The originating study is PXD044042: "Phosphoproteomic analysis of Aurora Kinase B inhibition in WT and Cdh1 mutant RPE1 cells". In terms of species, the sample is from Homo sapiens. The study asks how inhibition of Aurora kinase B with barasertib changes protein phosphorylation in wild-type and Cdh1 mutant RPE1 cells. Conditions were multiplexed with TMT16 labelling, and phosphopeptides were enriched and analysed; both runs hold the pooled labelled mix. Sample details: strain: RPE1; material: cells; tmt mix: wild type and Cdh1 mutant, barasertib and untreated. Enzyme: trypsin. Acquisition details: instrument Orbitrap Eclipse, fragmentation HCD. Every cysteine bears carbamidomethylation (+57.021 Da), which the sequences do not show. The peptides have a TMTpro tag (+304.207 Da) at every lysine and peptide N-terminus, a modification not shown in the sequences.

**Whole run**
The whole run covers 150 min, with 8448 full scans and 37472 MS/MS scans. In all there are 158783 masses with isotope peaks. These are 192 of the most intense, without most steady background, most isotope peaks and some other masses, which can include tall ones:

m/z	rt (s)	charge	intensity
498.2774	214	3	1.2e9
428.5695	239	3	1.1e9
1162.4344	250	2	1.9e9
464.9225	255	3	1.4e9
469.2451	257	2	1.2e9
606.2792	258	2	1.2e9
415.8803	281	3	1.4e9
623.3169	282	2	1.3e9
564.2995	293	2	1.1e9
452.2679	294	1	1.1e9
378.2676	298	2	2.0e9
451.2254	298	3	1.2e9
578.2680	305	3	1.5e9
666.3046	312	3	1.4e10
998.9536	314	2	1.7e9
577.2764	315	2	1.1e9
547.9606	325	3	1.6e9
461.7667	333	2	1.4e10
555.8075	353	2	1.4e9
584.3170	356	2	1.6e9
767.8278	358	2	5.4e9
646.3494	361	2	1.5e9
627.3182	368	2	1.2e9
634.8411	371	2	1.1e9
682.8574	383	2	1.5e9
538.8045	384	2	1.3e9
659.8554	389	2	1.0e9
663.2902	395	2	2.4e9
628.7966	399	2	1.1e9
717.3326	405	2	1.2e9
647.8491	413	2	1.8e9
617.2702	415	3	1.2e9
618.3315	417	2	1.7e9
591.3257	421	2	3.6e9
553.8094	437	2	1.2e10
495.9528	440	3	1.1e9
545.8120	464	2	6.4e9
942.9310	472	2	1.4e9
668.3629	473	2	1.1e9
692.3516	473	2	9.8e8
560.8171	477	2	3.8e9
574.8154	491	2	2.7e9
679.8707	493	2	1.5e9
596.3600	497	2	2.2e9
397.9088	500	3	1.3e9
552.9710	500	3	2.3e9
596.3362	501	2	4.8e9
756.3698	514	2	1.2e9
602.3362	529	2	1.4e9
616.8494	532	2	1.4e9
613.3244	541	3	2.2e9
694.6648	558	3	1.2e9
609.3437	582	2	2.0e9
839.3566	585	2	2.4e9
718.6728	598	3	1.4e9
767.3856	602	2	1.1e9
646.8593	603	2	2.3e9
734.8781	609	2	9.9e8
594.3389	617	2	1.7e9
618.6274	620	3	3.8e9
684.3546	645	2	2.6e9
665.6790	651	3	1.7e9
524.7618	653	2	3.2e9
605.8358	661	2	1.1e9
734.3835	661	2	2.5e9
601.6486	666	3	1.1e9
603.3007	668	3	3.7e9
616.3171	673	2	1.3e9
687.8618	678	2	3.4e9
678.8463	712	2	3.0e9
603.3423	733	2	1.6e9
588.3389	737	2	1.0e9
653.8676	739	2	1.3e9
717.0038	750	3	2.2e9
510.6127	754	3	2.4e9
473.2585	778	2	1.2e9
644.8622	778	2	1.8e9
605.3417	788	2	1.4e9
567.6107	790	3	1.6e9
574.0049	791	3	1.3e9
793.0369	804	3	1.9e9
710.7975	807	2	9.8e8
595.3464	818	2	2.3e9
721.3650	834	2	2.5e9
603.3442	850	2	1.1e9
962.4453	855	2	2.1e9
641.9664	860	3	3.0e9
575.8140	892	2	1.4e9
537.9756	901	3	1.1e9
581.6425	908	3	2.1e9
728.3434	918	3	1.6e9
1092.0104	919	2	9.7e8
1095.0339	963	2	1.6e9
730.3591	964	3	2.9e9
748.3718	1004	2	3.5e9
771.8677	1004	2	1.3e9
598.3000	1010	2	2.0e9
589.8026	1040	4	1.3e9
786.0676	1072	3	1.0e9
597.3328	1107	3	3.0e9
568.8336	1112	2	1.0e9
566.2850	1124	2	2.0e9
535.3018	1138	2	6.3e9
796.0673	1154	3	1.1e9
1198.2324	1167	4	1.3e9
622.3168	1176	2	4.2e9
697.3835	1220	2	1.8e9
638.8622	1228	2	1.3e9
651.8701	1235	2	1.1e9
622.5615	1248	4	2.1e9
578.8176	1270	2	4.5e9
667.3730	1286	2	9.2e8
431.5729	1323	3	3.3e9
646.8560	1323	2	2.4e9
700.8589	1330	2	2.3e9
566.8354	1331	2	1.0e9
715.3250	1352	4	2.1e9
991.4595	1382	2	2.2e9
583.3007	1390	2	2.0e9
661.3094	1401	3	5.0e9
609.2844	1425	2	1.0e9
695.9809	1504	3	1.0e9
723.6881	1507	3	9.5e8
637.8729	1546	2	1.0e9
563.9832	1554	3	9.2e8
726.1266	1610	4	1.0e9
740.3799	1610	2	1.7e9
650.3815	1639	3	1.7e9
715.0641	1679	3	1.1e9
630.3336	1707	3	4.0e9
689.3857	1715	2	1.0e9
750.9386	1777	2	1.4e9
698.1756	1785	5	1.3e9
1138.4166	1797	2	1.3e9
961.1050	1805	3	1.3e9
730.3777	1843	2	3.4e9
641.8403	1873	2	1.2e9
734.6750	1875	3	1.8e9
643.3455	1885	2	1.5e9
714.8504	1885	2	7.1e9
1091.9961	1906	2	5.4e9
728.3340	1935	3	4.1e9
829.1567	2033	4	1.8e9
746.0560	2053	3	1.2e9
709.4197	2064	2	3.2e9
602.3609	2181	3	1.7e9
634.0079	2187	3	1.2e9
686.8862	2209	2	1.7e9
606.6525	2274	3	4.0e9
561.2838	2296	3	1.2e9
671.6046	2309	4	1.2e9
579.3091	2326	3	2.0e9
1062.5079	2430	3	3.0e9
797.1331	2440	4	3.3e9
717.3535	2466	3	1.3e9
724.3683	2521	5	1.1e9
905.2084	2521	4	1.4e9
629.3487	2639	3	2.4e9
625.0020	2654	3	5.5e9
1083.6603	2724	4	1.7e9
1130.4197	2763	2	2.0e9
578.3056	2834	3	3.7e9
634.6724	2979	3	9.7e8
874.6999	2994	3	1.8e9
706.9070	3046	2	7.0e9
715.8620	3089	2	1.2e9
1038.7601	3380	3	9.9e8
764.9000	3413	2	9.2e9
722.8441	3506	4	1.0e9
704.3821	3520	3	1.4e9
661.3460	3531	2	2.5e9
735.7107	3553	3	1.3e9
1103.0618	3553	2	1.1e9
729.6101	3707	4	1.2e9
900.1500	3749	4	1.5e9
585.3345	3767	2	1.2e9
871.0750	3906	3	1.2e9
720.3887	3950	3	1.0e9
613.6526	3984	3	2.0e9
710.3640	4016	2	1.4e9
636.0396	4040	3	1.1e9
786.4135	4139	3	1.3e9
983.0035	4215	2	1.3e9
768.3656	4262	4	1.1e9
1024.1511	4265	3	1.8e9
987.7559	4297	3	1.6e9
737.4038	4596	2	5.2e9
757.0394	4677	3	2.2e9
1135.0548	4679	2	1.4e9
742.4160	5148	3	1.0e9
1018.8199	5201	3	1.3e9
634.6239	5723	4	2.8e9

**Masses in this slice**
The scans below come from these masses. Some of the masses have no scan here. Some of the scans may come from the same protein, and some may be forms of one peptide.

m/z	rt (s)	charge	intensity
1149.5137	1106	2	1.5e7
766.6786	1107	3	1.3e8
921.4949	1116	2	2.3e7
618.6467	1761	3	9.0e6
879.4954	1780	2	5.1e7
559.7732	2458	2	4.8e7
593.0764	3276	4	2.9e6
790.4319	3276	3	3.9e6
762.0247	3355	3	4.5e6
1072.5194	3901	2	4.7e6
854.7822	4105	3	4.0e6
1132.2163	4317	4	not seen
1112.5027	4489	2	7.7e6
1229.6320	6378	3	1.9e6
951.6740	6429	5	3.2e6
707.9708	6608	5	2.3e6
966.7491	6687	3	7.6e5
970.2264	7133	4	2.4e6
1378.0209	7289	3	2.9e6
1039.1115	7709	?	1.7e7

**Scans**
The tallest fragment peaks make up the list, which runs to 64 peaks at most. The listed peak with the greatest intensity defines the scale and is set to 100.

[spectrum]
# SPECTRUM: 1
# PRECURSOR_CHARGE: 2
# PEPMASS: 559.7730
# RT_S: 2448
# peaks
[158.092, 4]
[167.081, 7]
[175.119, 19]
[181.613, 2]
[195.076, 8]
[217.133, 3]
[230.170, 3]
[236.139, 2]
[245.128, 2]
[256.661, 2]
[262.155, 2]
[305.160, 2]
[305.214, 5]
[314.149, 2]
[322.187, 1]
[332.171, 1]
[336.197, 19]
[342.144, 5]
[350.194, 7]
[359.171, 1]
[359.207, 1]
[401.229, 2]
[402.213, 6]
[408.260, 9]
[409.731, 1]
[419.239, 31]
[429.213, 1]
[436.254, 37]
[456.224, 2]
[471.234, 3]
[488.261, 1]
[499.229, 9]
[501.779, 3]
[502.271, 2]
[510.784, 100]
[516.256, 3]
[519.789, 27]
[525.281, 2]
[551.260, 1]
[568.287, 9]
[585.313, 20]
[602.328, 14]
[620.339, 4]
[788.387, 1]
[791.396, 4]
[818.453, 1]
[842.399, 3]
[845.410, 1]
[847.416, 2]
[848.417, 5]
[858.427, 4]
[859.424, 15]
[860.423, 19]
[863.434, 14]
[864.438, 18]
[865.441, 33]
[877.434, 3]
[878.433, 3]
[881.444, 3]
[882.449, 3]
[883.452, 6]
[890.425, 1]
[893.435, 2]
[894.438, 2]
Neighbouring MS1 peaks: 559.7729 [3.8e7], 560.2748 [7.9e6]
ID: none found

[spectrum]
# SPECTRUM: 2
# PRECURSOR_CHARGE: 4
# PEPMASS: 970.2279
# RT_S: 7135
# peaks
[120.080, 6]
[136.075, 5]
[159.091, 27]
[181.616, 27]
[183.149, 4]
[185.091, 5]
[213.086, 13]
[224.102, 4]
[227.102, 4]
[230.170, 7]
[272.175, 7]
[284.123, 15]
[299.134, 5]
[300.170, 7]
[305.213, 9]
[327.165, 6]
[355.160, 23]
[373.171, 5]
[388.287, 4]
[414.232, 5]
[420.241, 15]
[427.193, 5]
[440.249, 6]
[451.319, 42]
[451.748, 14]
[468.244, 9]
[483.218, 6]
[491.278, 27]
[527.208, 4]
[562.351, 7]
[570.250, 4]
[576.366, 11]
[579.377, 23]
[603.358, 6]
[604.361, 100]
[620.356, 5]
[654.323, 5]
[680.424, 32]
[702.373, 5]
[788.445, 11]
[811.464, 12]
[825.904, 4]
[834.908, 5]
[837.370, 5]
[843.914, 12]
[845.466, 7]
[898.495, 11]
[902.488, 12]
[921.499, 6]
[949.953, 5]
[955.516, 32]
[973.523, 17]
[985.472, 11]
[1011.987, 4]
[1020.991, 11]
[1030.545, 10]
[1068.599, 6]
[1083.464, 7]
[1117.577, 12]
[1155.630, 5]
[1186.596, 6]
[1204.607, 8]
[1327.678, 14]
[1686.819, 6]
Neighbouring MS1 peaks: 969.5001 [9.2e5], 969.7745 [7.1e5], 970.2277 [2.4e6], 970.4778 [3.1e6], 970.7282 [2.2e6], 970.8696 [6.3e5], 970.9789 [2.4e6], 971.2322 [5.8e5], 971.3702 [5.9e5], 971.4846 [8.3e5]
ID: DALPSGGAGSSLS[Phospho]QGDPDAAIWLGDSLGSMTQK
Probability: 0.90
Other contenders: DALPSGGAGSS[Phospho]LSQGDPDAAIWLGDSLGSMTQK, probability 0.05
The peaks do not settle the modification site.
Fragment matches (best match): 159.091 [imm W], 185.091 [int PS], 213.086 [int DP], 272.175 [int IW-CO], 284.123 [int PDA], 299.134 [int PSGG], 300.170 [int IW], 305.213 [cleaved tag], 355.160 [int PDAA], 373.171 [int LGDS], 420.241 [b1], 427.193 [int PSGGAG], 451.319 [y1], 468.244 [int PDAAI], 491.278 [b2], 562.351 [y2-NH3], 576.366 [a3], 579.377 [y2], 604.361 [b3], 654.323 [int PDAAIW], 680.424 [y3], 788.445 [b5], 811.464 [y4], 845.466 [b6], 898.495 [y5], 902.488 [b7], 955.516 [y6], 973.523 [b8], 1030.545 [b9], 1068.599 [y7], 1117.577 [b10], 1155.630 [y8], 1186.596 [b11-H2O], 1204.607 [b11], 1327.678 [y10], 1686.819 [b16-H3PO4]

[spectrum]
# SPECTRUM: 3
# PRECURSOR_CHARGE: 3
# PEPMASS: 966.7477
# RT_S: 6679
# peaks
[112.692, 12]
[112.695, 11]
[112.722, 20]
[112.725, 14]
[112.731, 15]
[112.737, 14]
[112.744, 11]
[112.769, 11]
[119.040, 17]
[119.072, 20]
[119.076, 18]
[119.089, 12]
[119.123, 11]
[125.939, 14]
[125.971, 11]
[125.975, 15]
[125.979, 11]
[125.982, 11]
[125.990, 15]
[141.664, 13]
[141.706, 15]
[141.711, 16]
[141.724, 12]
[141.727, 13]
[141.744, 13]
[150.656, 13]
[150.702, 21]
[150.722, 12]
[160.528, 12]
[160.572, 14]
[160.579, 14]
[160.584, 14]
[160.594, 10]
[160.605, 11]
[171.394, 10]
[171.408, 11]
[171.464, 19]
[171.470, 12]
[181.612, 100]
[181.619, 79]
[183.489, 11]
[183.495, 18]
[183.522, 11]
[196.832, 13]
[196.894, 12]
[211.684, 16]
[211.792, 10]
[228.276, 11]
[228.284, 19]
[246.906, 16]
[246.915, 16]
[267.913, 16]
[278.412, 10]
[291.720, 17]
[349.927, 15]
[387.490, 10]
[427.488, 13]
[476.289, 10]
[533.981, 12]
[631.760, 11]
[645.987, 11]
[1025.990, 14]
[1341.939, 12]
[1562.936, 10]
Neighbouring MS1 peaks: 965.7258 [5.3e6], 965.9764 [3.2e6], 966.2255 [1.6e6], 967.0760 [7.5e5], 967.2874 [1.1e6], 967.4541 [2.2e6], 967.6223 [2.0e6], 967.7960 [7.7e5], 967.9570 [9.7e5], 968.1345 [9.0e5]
ID: none found

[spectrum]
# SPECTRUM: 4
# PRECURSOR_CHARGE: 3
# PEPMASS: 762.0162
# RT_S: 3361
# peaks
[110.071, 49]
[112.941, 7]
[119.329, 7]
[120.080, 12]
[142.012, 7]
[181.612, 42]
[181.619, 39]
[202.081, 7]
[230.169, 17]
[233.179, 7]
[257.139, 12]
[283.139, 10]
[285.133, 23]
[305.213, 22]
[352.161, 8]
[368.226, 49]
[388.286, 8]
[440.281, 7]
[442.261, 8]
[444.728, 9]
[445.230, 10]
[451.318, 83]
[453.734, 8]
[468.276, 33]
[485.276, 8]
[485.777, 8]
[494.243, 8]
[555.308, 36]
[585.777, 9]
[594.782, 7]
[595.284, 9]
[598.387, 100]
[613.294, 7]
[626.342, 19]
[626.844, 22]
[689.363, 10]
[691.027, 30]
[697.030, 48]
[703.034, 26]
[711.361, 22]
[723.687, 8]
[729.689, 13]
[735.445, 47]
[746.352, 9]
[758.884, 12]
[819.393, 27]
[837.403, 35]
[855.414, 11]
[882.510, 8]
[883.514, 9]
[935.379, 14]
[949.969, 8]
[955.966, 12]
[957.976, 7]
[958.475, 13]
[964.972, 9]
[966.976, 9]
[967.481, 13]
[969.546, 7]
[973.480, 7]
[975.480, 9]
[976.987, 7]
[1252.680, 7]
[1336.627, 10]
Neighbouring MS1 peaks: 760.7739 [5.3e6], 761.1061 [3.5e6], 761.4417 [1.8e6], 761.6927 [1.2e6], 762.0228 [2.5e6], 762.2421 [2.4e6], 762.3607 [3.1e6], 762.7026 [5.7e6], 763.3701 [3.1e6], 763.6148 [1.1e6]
ID: YSSS[Phospho]GS[Phospho]PANSFHFK
Probability: 0.70
Other contenders: YSS[Phospho]SGS[Phospho]PANSFHFK, probability 0.25
The peaks do not settle the modification site.
Fragment matches (best match): 110.071 [imm H], 120.080 [imm F], 202.081 [int NS], 257.139 [int FH-CO], 283.139 [int PAN], 285.133 [int FH], 305.213 [cleaved tag], 368.226 [y3(2+)], 440.281 [a1], 451.318 [y1], 468.276 [b1], 485.276 [y5(2+)], 485.777 [y5(2+) isotope], 555.308 [b2], 598.387 [y2], 626.342 [y8(2+)], 626.844 [y8(2+) isotope], 689.363 [y10-H3PO4(2+)], 711.361 [b4-H3PO4], 735.445 [y3], 882.510 [y4], 935.379 [b6-H3PO4], 969.546 [y5]

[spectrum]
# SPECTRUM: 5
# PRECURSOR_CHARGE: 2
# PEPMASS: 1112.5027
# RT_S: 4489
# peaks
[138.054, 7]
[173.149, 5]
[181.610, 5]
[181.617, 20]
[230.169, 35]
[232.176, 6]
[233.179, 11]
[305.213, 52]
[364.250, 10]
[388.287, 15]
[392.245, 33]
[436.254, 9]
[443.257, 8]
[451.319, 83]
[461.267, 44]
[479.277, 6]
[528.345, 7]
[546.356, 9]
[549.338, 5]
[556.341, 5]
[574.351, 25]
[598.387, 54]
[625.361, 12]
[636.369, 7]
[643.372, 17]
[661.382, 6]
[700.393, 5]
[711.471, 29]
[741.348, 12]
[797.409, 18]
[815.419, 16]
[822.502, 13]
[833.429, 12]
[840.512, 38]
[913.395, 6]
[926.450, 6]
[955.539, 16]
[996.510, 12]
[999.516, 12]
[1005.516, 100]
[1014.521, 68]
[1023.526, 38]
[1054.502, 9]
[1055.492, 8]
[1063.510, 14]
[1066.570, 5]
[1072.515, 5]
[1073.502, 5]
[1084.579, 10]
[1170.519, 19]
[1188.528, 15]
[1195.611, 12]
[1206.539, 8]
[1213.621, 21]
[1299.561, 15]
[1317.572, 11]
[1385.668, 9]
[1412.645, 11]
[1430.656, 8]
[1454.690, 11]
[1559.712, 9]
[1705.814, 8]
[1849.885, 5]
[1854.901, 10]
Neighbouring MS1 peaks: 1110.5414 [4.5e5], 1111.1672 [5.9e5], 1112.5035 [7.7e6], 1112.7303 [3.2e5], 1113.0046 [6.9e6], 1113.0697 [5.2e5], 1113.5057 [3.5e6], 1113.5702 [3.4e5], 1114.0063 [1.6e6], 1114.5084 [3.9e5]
ID: SS[Phospho]LS[Phospho]GDEEDELFK
Probability: 0.99
Other contenders: none
Fragment matches: 305.213 [cleaved tag], 364.250 [a1], 392.245 [b1], 451.319 [y1], 461.267 [b2-H3PO4], 574.351 [b3-H3PO4], 598.387 [y2], 711.471 [y3], 741.348 [b4-H3PO4], 822.502 [y4-H2O], 840.512 [y4], 913.395 [b6-H3PO4], 955.539 [y5], 1063.510 [parent-H3PO4(2+)], 1066.570 [y6-H2O], 1084.579 [y6], 1195.611 [y7-H2O], 1213.621 [y7], 1385.668 [y9], 1454.690 [y10-H3PO4]

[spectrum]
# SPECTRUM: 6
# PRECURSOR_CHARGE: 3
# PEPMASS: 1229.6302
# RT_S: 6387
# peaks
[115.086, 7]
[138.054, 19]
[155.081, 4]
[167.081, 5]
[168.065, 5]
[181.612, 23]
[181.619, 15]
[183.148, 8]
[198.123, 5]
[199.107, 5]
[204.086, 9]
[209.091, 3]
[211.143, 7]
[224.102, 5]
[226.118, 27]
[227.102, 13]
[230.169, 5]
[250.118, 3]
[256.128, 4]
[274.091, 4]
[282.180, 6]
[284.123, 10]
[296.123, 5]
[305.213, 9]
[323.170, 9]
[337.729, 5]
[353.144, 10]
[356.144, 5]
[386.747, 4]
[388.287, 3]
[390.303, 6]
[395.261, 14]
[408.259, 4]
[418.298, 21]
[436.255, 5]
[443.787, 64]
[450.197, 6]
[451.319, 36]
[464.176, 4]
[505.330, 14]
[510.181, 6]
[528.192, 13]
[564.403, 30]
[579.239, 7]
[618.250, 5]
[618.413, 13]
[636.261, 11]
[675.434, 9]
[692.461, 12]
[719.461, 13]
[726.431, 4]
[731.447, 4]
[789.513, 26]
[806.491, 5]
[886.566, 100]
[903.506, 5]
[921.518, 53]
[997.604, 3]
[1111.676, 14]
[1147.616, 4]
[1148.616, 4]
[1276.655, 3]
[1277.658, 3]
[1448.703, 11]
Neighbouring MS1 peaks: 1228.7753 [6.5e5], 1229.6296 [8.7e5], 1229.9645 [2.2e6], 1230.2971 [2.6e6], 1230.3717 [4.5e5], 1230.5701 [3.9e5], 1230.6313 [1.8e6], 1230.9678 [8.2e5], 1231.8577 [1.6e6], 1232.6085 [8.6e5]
ID: LSLTSDPEEGDPLALGPES[Phospho]PGEPQPPQLK
Probability: 0.99
Other contenders: none
Fragment matches: 155.081 [int GP], 183.148 [int PL-CO], 198.123 [int PQ-CO], 199.107 [int PE-CO], 209.091 [int PE-H2O], 211.143 [int PL], 226.118 [int PQ], 227.102 [int PE], 282.180 [int PLA], 284.123 [int GPE], 305.213 [cleaved tag], 323.170 [int PQP], 356.144 [int PEE], 386.747 [y4-NH3(2+)], 390.303 [a1], 395.261 [y4(2+)], 418.298 [b1], 436.255 [int PPQL], 443.787 [y5(2+)], 451.319 [y1], 505.330 [b2], 528.192 [int PEEGD], 564.403 [y2], 618.413 [b3], 675.434 [y3-NH3], 692.461 [y3], 719.461 [b4], 789.513 [y4], 806.491 [b5], 886.566 [y5], 903.506 [b6-H2O], 921.518 [b6], 997.604 [y6-NH3], 1111.676 [y7], 1147.616 [b8], 1148.616 [b8 isotope], 1276.655 [b9], 1277.658 [b9 isotope], 1448.703 [b11]

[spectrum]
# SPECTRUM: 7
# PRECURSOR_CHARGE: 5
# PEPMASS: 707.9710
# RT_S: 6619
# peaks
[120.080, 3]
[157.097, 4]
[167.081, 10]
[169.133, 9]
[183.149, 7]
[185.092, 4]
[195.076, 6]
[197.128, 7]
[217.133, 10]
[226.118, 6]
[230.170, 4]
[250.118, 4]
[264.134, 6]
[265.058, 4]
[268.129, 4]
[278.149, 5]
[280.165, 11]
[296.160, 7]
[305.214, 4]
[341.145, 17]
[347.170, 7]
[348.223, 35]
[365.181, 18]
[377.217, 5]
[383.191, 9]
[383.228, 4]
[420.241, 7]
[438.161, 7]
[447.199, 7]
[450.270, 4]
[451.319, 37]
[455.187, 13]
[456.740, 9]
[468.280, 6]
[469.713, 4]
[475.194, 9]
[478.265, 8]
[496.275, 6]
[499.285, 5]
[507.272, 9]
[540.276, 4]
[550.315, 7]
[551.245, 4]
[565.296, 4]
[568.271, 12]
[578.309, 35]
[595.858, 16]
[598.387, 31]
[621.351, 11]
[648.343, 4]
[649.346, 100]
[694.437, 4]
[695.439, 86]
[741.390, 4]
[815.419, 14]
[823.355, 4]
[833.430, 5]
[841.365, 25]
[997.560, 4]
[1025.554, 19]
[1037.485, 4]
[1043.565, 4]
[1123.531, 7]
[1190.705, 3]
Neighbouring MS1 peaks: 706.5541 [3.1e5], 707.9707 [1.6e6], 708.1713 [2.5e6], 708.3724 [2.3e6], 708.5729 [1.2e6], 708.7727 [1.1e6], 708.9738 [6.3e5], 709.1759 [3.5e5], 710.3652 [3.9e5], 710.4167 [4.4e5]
ID: DSAAPS[Phospho]PIPGADNLSADPVVSPPTSIPFK
Probability: 0.80
Other contenders: DSAAPSPIPGADNLSADPVVS[Phospho]PPTSIPFK, probability 0.05
The peaks do not settle the modification site.
Fragment matches (best match): 120.080 [imm F], 157.097 [int SP-CO], 167.081 [int SP-H2O], 169.133 [int PV-CO], 185.092 [int SP], 197.128 [int PV], 226.118 [int PGA], 265.058 [int PS[Phospho]], 278.149 [int PPT-H2O], 296.160 [int PPT], 305.214 [cleaved tag], 341.145 [int PGAD], 348.223 [y3(2+)], 383.191 [int ADPV], 383.228 [int PVVS], 420.241 [b1], 451.319 [y1], 455.187 [int PGADN], 475.194 [int PS[Phospho]PI], 496.275 [int PPTSI], 507.272 [b2], 550.315 [a3], 568.271 [int PGADNL], 578.309 [b3], 595.858 [y8(2+)], 598.387 [y2], 621.351 [a4], 649.346 [b4], 695.439 [y3], 815.419 [b6-H3PO4], 1025.554 [b8-H3PO4], 1123.531 [b8], 1190.705 [y8]

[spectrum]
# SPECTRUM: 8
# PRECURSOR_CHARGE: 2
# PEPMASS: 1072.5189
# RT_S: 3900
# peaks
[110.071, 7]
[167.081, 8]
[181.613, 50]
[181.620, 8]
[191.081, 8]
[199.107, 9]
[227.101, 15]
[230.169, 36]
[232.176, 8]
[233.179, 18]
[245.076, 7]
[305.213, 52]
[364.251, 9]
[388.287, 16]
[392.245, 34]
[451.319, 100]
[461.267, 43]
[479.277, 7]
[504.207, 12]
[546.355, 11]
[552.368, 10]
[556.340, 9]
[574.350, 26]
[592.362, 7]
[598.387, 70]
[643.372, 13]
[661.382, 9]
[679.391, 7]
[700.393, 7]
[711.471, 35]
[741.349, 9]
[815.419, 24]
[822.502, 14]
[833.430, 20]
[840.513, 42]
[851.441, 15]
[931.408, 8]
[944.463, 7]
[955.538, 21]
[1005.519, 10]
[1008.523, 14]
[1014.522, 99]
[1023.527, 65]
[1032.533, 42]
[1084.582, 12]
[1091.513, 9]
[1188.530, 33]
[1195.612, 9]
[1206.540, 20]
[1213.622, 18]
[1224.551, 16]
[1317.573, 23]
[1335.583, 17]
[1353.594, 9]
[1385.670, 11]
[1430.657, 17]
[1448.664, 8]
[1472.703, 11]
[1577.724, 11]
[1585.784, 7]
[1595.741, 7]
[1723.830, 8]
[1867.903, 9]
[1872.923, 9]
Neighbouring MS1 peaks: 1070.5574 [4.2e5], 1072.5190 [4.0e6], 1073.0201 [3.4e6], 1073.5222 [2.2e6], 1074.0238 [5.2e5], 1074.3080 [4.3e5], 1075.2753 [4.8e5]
Relative to scan 5, this peptide measures about 79.97 Da lighter. The peaks in common include scan 5's y1, y2, y3, y4, y5, y6, y7 and y9.
ID: SS[Phospho]LSGDEEDELFK
Probability: 0.75
Other contenders: SSLS[Phospho]GDEEDELFK, probability 0.25
The peaks do not settle the modification site.
Fragment matches (best match): 245.076 [int DE], 305.213 [cleaved tag], 364.251 [a1], 392.245 [b1], 451.319 [y1], 461.267 [b2-H3PO4], 574.350 [b3-H3PO4], 598.387 [y2], 661.382 [b4-H3PO4], 711.471 [y3], 741.349 [b4-H2O], 822.502 [y4-H2O], 833.430 [b6-H3PO4], 840.513 [y4], 931.408 [b6], 955.538 [y5], 1023.527 [parent-H3PO4(2+)], 1084.582 [y6], 1091.513 [b8-H3PO4], 1195.612 [y7-H2O], 1206.540 [b9-H3PO4], 1213.622 [y7], 1335.583 [b10-H3PO4], 1385.670 [y9], 1448.664 [b11-H3PO4], 1472.703 [y10], 1585.784 [y11], 1595.741 [b12-H3PO4]

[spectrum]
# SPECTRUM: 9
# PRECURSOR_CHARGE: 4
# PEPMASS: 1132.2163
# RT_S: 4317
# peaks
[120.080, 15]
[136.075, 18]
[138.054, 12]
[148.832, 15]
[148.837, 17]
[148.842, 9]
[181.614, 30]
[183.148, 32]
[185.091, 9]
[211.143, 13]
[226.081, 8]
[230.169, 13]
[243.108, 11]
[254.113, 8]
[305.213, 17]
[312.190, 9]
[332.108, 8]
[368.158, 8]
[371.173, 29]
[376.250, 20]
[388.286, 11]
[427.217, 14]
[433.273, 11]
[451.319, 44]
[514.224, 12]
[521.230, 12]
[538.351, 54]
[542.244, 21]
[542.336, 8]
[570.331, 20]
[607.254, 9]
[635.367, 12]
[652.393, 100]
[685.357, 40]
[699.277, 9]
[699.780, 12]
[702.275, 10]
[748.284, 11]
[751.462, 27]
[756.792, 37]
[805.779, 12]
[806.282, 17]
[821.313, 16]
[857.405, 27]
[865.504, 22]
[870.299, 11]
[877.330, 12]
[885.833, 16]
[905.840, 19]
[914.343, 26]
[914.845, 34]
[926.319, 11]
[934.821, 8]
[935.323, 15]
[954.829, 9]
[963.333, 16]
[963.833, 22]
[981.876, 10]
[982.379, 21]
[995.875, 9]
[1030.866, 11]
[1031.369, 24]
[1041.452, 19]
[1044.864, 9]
ID: AGHDGDS[Phospho]DGDS[Phospho]DDEEGYFICPITDDPSSNQNVNSK
Probability: 0.99
Other contenders: none
Fragment matches: 120.080 [imm F], 136.075 [imm Y], 183.148 [int PI-CO], 185.091 [int PS], 211.143 [int PI], 243.108 [int NQ], 305.213 [cleaved tag], 312.190 [int PIT], 332.108 [int TDD], 368.158 [int GYF], 371.173 [int ICP], 376.250 [b1], 427.217 [int PITD], 433.273 [b2], 451.319 [y1], 514.224 [int PSSNQ], 521.230 [b8-H3PO4(2+)], 538.351 [y2], 542.244 [int PITDD], 542.336 [a3], 570.331 [b3], 607.254 [b10-H3PO4(2+)], 635.367 [y3-NH3], 652.393 [y3], 685.357 [b4], 751.462 [y4], 805.779 [b13-H3PO4(2+)], 806.282 [b13-H3PO4(2+) isotope], 857.405 [b6], 865.504 [y5], 870.299 [b14-H3PO4(2+)], 934.821 [b15-H3PO4(2+)], 935.323 [b15-H3PO4(2+) isotope], 963.333 [b16-H3PO4(2+)], 963.833 [b16-H3PO4(2+) isotope], 1041.452 [b8-H3PO4], 1044.864 [b17-H3PO4(2+)]

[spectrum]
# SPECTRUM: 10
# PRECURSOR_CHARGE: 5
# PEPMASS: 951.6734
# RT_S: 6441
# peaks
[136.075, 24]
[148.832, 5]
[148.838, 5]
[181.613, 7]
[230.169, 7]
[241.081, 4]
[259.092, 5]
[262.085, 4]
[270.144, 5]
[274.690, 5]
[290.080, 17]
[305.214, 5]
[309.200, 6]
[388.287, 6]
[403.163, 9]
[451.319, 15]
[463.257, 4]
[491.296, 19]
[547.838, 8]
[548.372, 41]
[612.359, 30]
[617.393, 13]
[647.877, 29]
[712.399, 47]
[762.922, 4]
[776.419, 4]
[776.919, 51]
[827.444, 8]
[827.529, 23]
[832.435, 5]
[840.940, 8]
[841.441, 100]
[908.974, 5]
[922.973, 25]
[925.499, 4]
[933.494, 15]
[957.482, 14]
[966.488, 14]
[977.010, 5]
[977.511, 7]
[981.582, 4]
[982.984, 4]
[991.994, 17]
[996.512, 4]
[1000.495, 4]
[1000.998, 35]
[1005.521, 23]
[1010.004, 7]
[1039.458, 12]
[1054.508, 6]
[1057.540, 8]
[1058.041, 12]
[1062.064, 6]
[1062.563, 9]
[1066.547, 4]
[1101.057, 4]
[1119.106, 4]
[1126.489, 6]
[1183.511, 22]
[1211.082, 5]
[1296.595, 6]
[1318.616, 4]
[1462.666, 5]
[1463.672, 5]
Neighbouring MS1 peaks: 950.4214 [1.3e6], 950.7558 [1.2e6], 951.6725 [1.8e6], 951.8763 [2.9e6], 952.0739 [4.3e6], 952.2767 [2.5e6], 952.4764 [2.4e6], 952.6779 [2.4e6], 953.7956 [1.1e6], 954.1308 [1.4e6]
ID: KEDLEAEEEYSSLCELLGSPEQRPGMQDPLS[Phospho]PK
Probability: 0.99
Other contenders: none
Fragment matches: 136.075 [imm Y], 241.081 [int EE-H2O], 259.092 [int EE], 262.085 [int CE-CO], 274.690 [y2(2+)], 290.080 [int CE], 305.214 [cleaved tag], 309.200 [y3-H3PO4(2+)], 403.163 [int LCE], 451.319 [y1], 463.257 [y5(2+)], 491.296 [b3(2+)], 547.838 [b4(2+)], 548.372 [y2], 612.359 [b5(2+)], 617.393 [y3-H3PO4], 647.877 [b6(2+)], 712.399 [b7(2+)], 776.919 [b8(2+)], 827.529 [y5-H3PO4], 832.435 [b9-H2O(2+)], 841.441 [b9(2+)], 922.973 [b10(2+)], 925.499 [y5], 933.494 [y14-H3PO4(2+)], 957.482 [b11-H2O(2+)], 966.488 [b11(2+)], 977.010 [y15-H3PO4(2+)], 977.511 [y15-H3PO4(2+) isotope], 981.582 [b3], 1000.998 [b12-H2O(2+)], 1005.521 [y16-H3PO4(2+)], 1010.004 [b12(2+)], 1054.508 [y16(2+)], 1057.540 [b13-H2O(2+)], 1058.041 [b13-NH3(2+)], 1062.064 [y17-H3PO4(2+)], 1062.563 [y17-H3PO4(2+) isotope], 1066.547 [b13(2+)], 1211.082 [b15(2+)]

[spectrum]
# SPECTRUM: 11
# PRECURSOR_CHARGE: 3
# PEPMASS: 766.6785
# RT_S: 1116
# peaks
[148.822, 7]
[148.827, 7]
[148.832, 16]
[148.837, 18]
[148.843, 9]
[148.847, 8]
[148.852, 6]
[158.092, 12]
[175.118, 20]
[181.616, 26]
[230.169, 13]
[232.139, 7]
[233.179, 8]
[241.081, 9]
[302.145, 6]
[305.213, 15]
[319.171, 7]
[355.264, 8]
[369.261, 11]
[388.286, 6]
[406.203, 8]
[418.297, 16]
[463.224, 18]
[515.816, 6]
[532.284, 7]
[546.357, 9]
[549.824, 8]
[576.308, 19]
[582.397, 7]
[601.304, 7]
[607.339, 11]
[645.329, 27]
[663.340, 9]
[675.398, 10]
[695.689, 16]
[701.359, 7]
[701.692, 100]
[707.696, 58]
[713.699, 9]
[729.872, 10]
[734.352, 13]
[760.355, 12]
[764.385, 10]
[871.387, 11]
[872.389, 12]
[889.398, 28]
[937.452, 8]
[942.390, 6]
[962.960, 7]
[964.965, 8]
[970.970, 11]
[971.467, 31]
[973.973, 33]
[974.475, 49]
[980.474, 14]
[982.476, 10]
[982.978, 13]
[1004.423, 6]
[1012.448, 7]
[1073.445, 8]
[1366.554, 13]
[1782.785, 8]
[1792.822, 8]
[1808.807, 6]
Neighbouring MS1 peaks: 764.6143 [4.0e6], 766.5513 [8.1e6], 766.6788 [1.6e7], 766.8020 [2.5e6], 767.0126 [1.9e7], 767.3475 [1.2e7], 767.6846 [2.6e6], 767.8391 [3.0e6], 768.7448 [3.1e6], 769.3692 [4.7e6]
ID: KYES[Phospho]DEDS[Phospho]LGSSGR
Probability: 0.99
Other contenders: none
Fragment matches: 158.092 [y1-NH3], 175.118 [y1], 232.139 [y2], 302.145 [y3-NH3], 305.213 [cleaved tag], 319.171 [y3], 369.261 [b1(2+)], 406.203 [y4], 463.224 [y5], 549.824 [b4-H3PO4(2+)], 576.308 [y6], 607.339 [b5-H3PO4(2+)], 645.329 [y7-H3PO4], 760.355 [y8-H3PO4], 889.398 [y9-H3PO4], 1004.423 [y10-H3PO4]

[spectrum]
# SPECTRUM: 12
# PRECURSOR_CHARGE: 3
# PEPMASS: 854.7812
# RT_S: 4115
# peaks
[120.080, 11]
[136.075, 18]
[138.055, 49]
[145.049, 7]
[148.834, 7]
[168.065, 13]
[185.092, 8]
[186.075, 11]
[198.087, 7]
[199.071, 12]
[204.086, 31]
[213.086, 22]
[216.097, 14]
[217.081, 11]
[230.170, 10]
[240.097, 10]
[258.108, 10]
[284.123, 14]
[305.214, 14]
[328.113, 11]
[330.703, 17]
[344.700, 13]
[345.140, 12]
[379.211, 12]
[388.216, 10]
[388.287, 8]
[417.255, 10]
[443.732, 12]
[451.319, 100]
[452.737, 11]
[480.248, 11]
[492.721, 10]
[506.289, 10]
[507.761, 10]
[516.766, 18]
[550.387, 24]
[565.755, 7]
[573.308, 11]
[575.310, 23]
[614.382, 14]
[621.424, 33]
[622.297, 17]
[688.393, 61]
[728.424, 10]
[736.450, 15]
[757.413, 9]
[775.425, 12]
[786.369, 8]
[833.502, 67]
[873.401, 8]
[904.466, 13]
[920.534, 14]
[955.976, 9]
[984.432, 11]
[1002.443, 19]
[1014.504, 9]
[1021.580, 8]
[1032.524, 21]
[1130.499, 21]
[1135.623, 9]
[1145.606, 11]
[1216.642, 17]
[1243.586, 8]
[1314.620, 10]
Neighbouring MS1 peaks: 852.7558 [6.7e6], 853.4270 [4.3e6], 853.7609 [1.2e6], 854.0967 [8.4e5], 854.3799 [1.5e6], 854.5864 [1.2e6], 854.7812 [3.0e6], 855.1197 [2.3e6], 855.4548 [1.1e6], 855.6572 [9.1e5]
ID: SNS[Phospho]LSEQLAINTSPDAVK
Probability: 0.95
Other contenders: S[Phospho]NSLSEQLAINTSPDAVK, probability 0.05
The peaks do not settle the modification site.
Fragment matches (best match): 185.092 [int SP], 198.087 [int NT-H2O], 199.071 [int SE-H2O], 213.086 [int PD], 216.097 [int NT], 217.081 [int SE], 240.097 [int EQ-H2O], 258.108 [int EQ], 284.123 [int PDA], 305.214 [cleaved tag], 345.140 [int SEQ], 417.255 [y5(2+)], 451.319 [y1], 506.289 [b2], 550.387 [y2], 575.310 [b3-H3PO4], 621.424 [y3], 688.393 [b4-H3PO4], 736.450 [y4], 775.425 [b5-H3PO4], 786.369 [b4], 833.502 [y5], 873.401 [b5], 904.466 [b6-H3PO4], 920.534 [y6], 984.432 [b6-H2O], 1002.443 [b6], 1021.580 [y7], 1032.524 [b7-H3PO4], 1130.499 [b7], 1135.623 [y8], 1145.606 [b8-H3PO4], 1216.642 [b9-H3PO4], 1243.586 [b8], 1314.620 [b9]

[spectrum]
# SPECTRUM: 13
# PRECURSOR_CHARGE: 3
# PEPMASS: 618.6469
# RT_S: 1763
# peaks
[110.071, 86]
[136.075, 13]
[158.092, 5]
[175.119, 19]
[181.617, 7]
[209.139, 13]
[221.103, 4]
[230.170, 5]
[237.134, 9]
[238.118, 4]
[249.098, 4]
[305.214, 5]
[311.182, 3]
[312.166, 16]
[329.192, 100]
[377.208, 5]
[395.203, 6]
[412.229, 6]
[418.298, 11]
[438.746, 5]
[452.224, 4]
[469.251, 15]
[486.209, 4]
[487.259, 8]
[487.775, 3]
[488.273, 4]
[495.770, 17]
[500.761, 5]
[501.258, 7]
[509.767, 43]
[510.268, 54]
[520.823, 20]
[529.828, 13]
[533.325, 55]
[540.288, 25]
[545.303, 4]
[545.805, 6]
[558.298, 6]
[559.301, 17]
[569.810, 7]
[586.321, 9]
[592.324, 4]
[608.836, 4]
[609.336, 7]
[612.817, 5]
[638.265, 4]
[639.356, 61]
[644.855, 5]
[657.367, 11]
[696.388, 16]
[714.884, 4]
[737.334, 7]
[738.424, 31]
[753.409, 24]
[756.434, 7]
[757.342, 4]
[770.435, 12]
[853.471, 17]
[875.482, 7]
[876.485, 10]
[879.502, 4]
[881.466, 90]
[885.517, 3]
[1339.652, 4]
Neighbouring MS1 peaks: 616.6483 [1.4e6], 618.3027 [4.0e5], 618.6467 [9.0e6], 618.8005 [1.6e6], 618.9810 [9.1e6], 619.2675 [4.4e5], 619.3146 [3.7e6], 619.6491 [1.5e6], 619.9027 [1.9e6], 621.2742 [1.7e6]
ID: LDYGQHVVAGT[Phospho]PGR
Probability: 0.99
Other contenders: none
Fragment matches: 110.071 [imm H], 136.075 [imm Y], 158.092 [y1-NH3], 175.119 [y1], 209.139 [int HV-CO], 237.134 [int HV], 305.214 [cleaved tag], 311.182 [y3-H2O], 312.166 [y3-NH3], 329.192 [y3], 412.229 [y4-H3PO4], 418.298 [b1], 469.251 [y5-H3PO4], 486.209 [int YGQH], 500.761 [b6-H2O(2+)], 501.258 [b6-NH3(2+)], 509.767 [b6(2+)], 510.268 [b6(2+) isotope], 533.325 [b2], 540.288 [y6-H3PO4], 559.301 [b7(2+)], 608.836 [b8(2+)], 638.265 [y6], 639.356 [y7-H3PO4], 696.388 [b3], 737.334 [y7], 738.424 [y8-H3PO4], 753.409 [b4], 853.471 [a5], 875.482 [y9-H3PO4], 881.466 [b5]

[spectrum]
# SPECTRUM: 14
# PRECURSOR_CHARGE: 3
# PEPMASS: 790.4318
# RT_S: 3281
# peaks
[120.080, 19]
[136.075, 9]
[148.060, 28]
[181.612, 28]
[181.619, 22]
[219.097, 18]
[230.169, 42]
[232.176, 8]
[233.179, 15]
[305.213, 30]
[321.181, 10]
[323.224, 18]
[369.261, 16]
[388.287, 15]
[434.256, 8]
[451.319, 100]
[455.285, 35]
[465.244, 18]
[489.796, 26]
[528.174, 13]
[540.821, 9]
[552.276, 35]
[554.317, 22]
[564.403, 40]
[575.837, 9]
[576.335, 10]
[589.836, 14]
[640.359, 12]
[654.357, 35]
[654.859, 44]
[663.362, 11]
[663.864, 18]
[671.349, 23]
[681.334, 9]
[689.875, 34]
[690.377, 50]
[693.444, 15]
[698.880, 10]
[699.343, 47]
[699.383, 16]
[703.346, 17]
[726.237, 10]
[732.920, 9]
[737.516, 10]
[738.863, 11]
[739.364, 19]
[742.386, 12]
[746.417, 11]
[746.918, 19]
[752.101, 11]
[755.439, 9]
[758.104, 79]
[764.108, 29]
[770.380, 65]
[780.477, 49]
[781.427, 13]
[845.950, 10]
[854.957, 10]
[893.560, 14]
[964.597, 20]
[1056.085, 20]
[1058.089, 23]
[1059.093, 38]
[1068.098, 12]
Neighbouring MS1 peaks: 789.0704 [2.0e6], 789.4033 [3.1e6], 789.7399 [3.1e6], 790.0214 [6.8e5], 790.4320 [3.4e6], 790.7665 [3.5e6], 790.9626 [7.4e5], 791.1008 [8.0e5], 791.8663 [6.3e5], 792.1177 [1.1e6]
ID: KGDS[Phospho]EAEALSEIK
Probability: 0.99
Other contenders: none
Fragment matches: 305.213 [cleaved tag], 369.261 [b1(2+)], 451.319 [y1], 455.285 [b3(2+)], 489.796 [b4-H3PO4(2+)], 554.317 [b5-H3PO4(2+)], 564.403 [y2], 589.836 [b6-H3PO4(2+)], 654.357 [b7-H3PO4(2+)], 654.859 [b7-H3PO4(2+) isotope], 689.875 [b8-H3PO4(2+)], 690.377 [b8-H3PO4(2+) isotope], 693.444 [y3], 703.346 [b7(2+)], 737.516 [b1], 738.863 [b8(2+)], 739.364 [b8(2+) isotope], 746.417 [b9-H3PO4(2+)], 746.918 [b9-H3PO4(2+) isotope], 780.477 [y4], 893.560 [y5], 964.597 [y6]

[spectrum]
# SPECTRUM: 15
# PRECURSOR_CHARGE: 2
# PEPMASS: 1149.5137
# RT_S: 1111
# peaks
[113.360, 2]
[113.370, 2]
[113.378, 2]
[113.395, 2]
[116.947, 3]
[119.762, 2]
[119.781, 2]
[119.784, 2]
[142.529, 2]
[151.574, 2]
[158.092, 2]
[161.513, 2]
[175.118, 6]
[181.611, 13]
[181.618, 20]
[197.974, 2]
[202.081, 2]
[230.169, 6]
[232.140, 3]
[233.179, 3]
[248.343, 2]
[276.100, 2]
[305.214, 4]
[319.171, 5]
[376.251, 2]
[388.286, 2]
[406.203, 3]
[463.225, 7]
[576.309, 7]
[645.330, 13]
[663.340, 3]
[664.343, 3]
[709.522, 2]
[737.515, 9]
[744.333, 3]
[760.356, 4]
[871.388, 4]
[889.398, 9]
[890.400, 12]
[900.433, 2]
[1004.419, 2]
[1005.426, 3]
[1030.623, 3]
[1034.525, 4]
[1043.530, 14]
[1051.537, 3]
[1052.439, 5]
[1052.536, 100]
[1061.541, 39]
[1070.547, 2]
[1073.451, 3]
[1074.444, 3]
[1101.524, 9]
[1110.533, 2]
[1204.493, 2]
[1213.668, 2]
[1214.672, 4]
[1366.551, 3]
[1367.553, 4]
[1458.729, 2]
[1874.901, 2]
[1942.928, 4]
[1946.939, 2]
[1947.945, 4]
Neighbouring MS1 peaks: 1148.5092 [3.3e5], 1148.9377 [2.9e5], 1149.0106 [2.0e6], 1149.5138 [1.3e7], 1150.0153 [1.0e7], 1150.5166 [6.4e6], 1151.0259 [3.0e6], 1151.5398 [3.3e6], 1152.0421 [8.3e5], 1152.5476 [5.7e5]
The same neutral mass as scan 11, at another charge and at about the same time. The peaks in common include that scan's y1, y2, y3, y4, y5 and y6.
ID: KYES[Phospho]DEDS[Phospho]LGSSGR
Probability: 0.95
Other contenders: none
Fragment matches: 158.092 [y1-NH3], 175.118 [y1], 232.140 [y2], 305.214 [cleaved tag], 319.171 [y3], 406.203 [y4], 463.225 [y5], 576.309 [y6], 645.330 [y7-H3PO4], 709.522 [a1], 737.515 [b1], 760.356 [y8-H3PO4], 889.398 [y9-H3PO4], 1004.419 [y10-H3PO4], 1213.668 [b5-H3PO4]

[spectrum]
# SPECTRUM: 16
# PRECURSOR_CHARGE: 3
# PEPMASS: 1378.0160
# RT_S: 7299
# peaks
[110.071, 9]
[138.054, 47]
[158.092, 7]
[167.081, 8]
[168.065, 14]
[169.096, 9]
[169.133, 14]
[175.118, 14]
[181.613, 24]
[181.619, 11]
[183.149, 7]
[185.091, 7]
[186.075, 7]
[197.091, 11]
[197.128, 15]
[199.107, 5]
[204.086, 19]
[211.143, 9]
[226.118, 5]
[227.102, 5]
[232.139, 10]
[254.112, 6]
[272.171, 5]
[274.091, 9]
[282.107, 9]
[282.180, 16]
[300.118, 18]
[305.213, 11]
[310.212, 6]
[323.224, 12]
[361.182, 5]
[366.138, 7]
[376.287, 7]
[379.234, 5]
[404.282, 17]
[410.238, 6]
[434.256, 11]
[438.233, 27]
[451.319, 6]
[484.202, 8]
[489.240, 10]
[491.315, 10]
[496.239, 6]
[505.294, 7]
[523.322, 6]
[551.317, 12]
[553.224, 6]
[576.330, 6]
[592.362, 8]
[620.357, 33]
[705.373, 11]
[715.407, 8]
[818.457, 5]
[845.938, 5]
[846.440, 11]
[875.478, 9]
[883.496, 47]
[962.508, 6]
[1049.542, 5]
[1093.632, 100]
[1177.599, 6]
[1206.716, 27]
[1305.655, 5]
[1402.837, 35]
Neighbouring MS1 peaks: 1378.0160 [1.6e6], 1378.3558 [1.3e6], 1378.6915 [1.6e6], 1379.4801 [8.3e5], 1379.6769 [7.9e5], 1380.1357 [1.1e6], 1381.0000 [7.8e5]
ID: VSEPGTSSQQSDEILSES[Phospho]PSPSDPVLPLPALIQEGR at M+1
Probability: 0.30
Other contenders: VSEPGTSSQQSDEILSESPS[Phospho]PSDPVLPLPALIQEGR at M+1, probability 0.30; VSEPGTSSQQSDEILSESPSPS[Phospho]DPVLPLPALIQEGR at M+1, probability 0.10; VSEPGTSSQQSDEILS[Phospho]ESPSPSDPVLPLPALIQEGR at M+1, probability 0.10
The peaks do not settle the modification site.
Fragment matches (best match): 158.092 [y1-NH3], 167.081 [int PS-H2O], 169.096 [int PA], 169.133 [int PV-CO], 175.118 [y1], 183.149 [int LP-CO], 185.091 [int PS], 197.128 [int PV], 199.107 [int EP-CO], 211.143 [int LP], 227.102 [int EP], 232.139 [y2], 282.107 [int PSD-H2O], 282.180 [int LPA], 300.118 [int PSD], 305.213 [cleaved tag], 310.212 [int PVL], 361.182 [y3], 376.287 [a1], 379.234 [int PLPA], 404.282 [b1], 484.202 [int PSPSD], 489.240 [y4], 491.315 [b2], 496.239 [int PSDPV], 523.322 [int PALIQ], 592.362 [a3], 620.357 [b3], 715.407 [y6], 875.478 [b6], 883.496 [y8], 962.508 [b7], 1049.542 [b8], 1093.632 [y10], 1177.599 [b9], 1206.716 [y11], 1305.655 [b10], 1402.837 [y13]

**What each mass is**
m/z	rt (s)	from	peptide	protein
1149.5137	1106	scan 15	KYES[Phospho]DEDS[Phospho]LGSSGR	EEF2K
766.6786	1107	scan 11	KYES[Phospho]DEDS[Phospho]LGSSGR	EEF2K
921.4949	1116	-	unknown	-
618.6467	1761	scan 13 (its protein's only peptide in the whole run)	LDYGQHVVAGT[Phospho]PGR	EIF4A3 (rests on one peptide)
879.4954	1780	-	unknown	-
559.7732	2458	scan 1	unknown	-
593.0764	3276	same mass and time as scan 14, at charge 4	KGDS[Phospho]EAEALSEIK	FKBP15
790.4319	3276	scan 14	KGDS[Phospho]EAEALSEIK	FKBP15
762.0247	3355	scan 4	YSSS[Phospho]GS[Phospho]PANSFHFK (site uncertain)	EEF2K
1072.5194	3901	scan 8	SS[Phospho]LSGDEEDELFK (site uncertain)	FKBP15
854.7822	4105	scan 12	SNS[Phospho]LSEQLAINTSPDAVK (site uncertain)	FKBP15
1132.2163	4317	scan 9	AGHDGDS[Phospho]DGDS[Phospho]DDEEGYFICPITDDPSSNQNVNSK	EEF2K
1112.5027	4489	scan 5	SS[Phospho]LS[Phospho]GDEEDELFK	FKBP15
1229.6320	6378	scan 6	LSLTSDPEEGDPLALGPES[Phospho]PGEPQPPQLK	FKBP15
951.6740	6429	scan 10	KEDLEAEEEYSSLCELLGSPEQRPGMQDPLS[Phospho]PK	RAI1
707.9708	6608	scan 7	DSAAPS[Phospho]PIPGADNLSADPVVSPPTSIPFK (site uncertain)	FKBP15
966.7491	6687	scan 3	unknown	-
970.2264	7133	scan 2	DALPSGGAGSSLS[Phospho]QGDPDAAIWLGDSLGSMTQK (site uncertain)	ARHGEF10
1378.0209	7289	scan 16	VSEPGTSSQQSDEILSES[Phospho]PSPSDPVLPLPALIQEGR at M+1 (only a guess)	SP110, if the peptide is right
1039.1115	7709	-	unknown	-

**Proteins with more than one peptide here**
- Scans 4, 9, 11 and 15: 3 peptides of Eukaryotic elongation factor 2 kinase (EEF2K, O00418). These scans cover residues 21-55, 69-82 and 467-480 of its 725 residues.
- Scans 5, 6, 7, 8, 12 and 14: 5 peptides of FK506-binding protein 15 (FKBP15, Q5T1M5). These scans cover residues 306-334, 344-361, 1009-1021, 1096-1124 and 1161-1173 of its 1219 residues.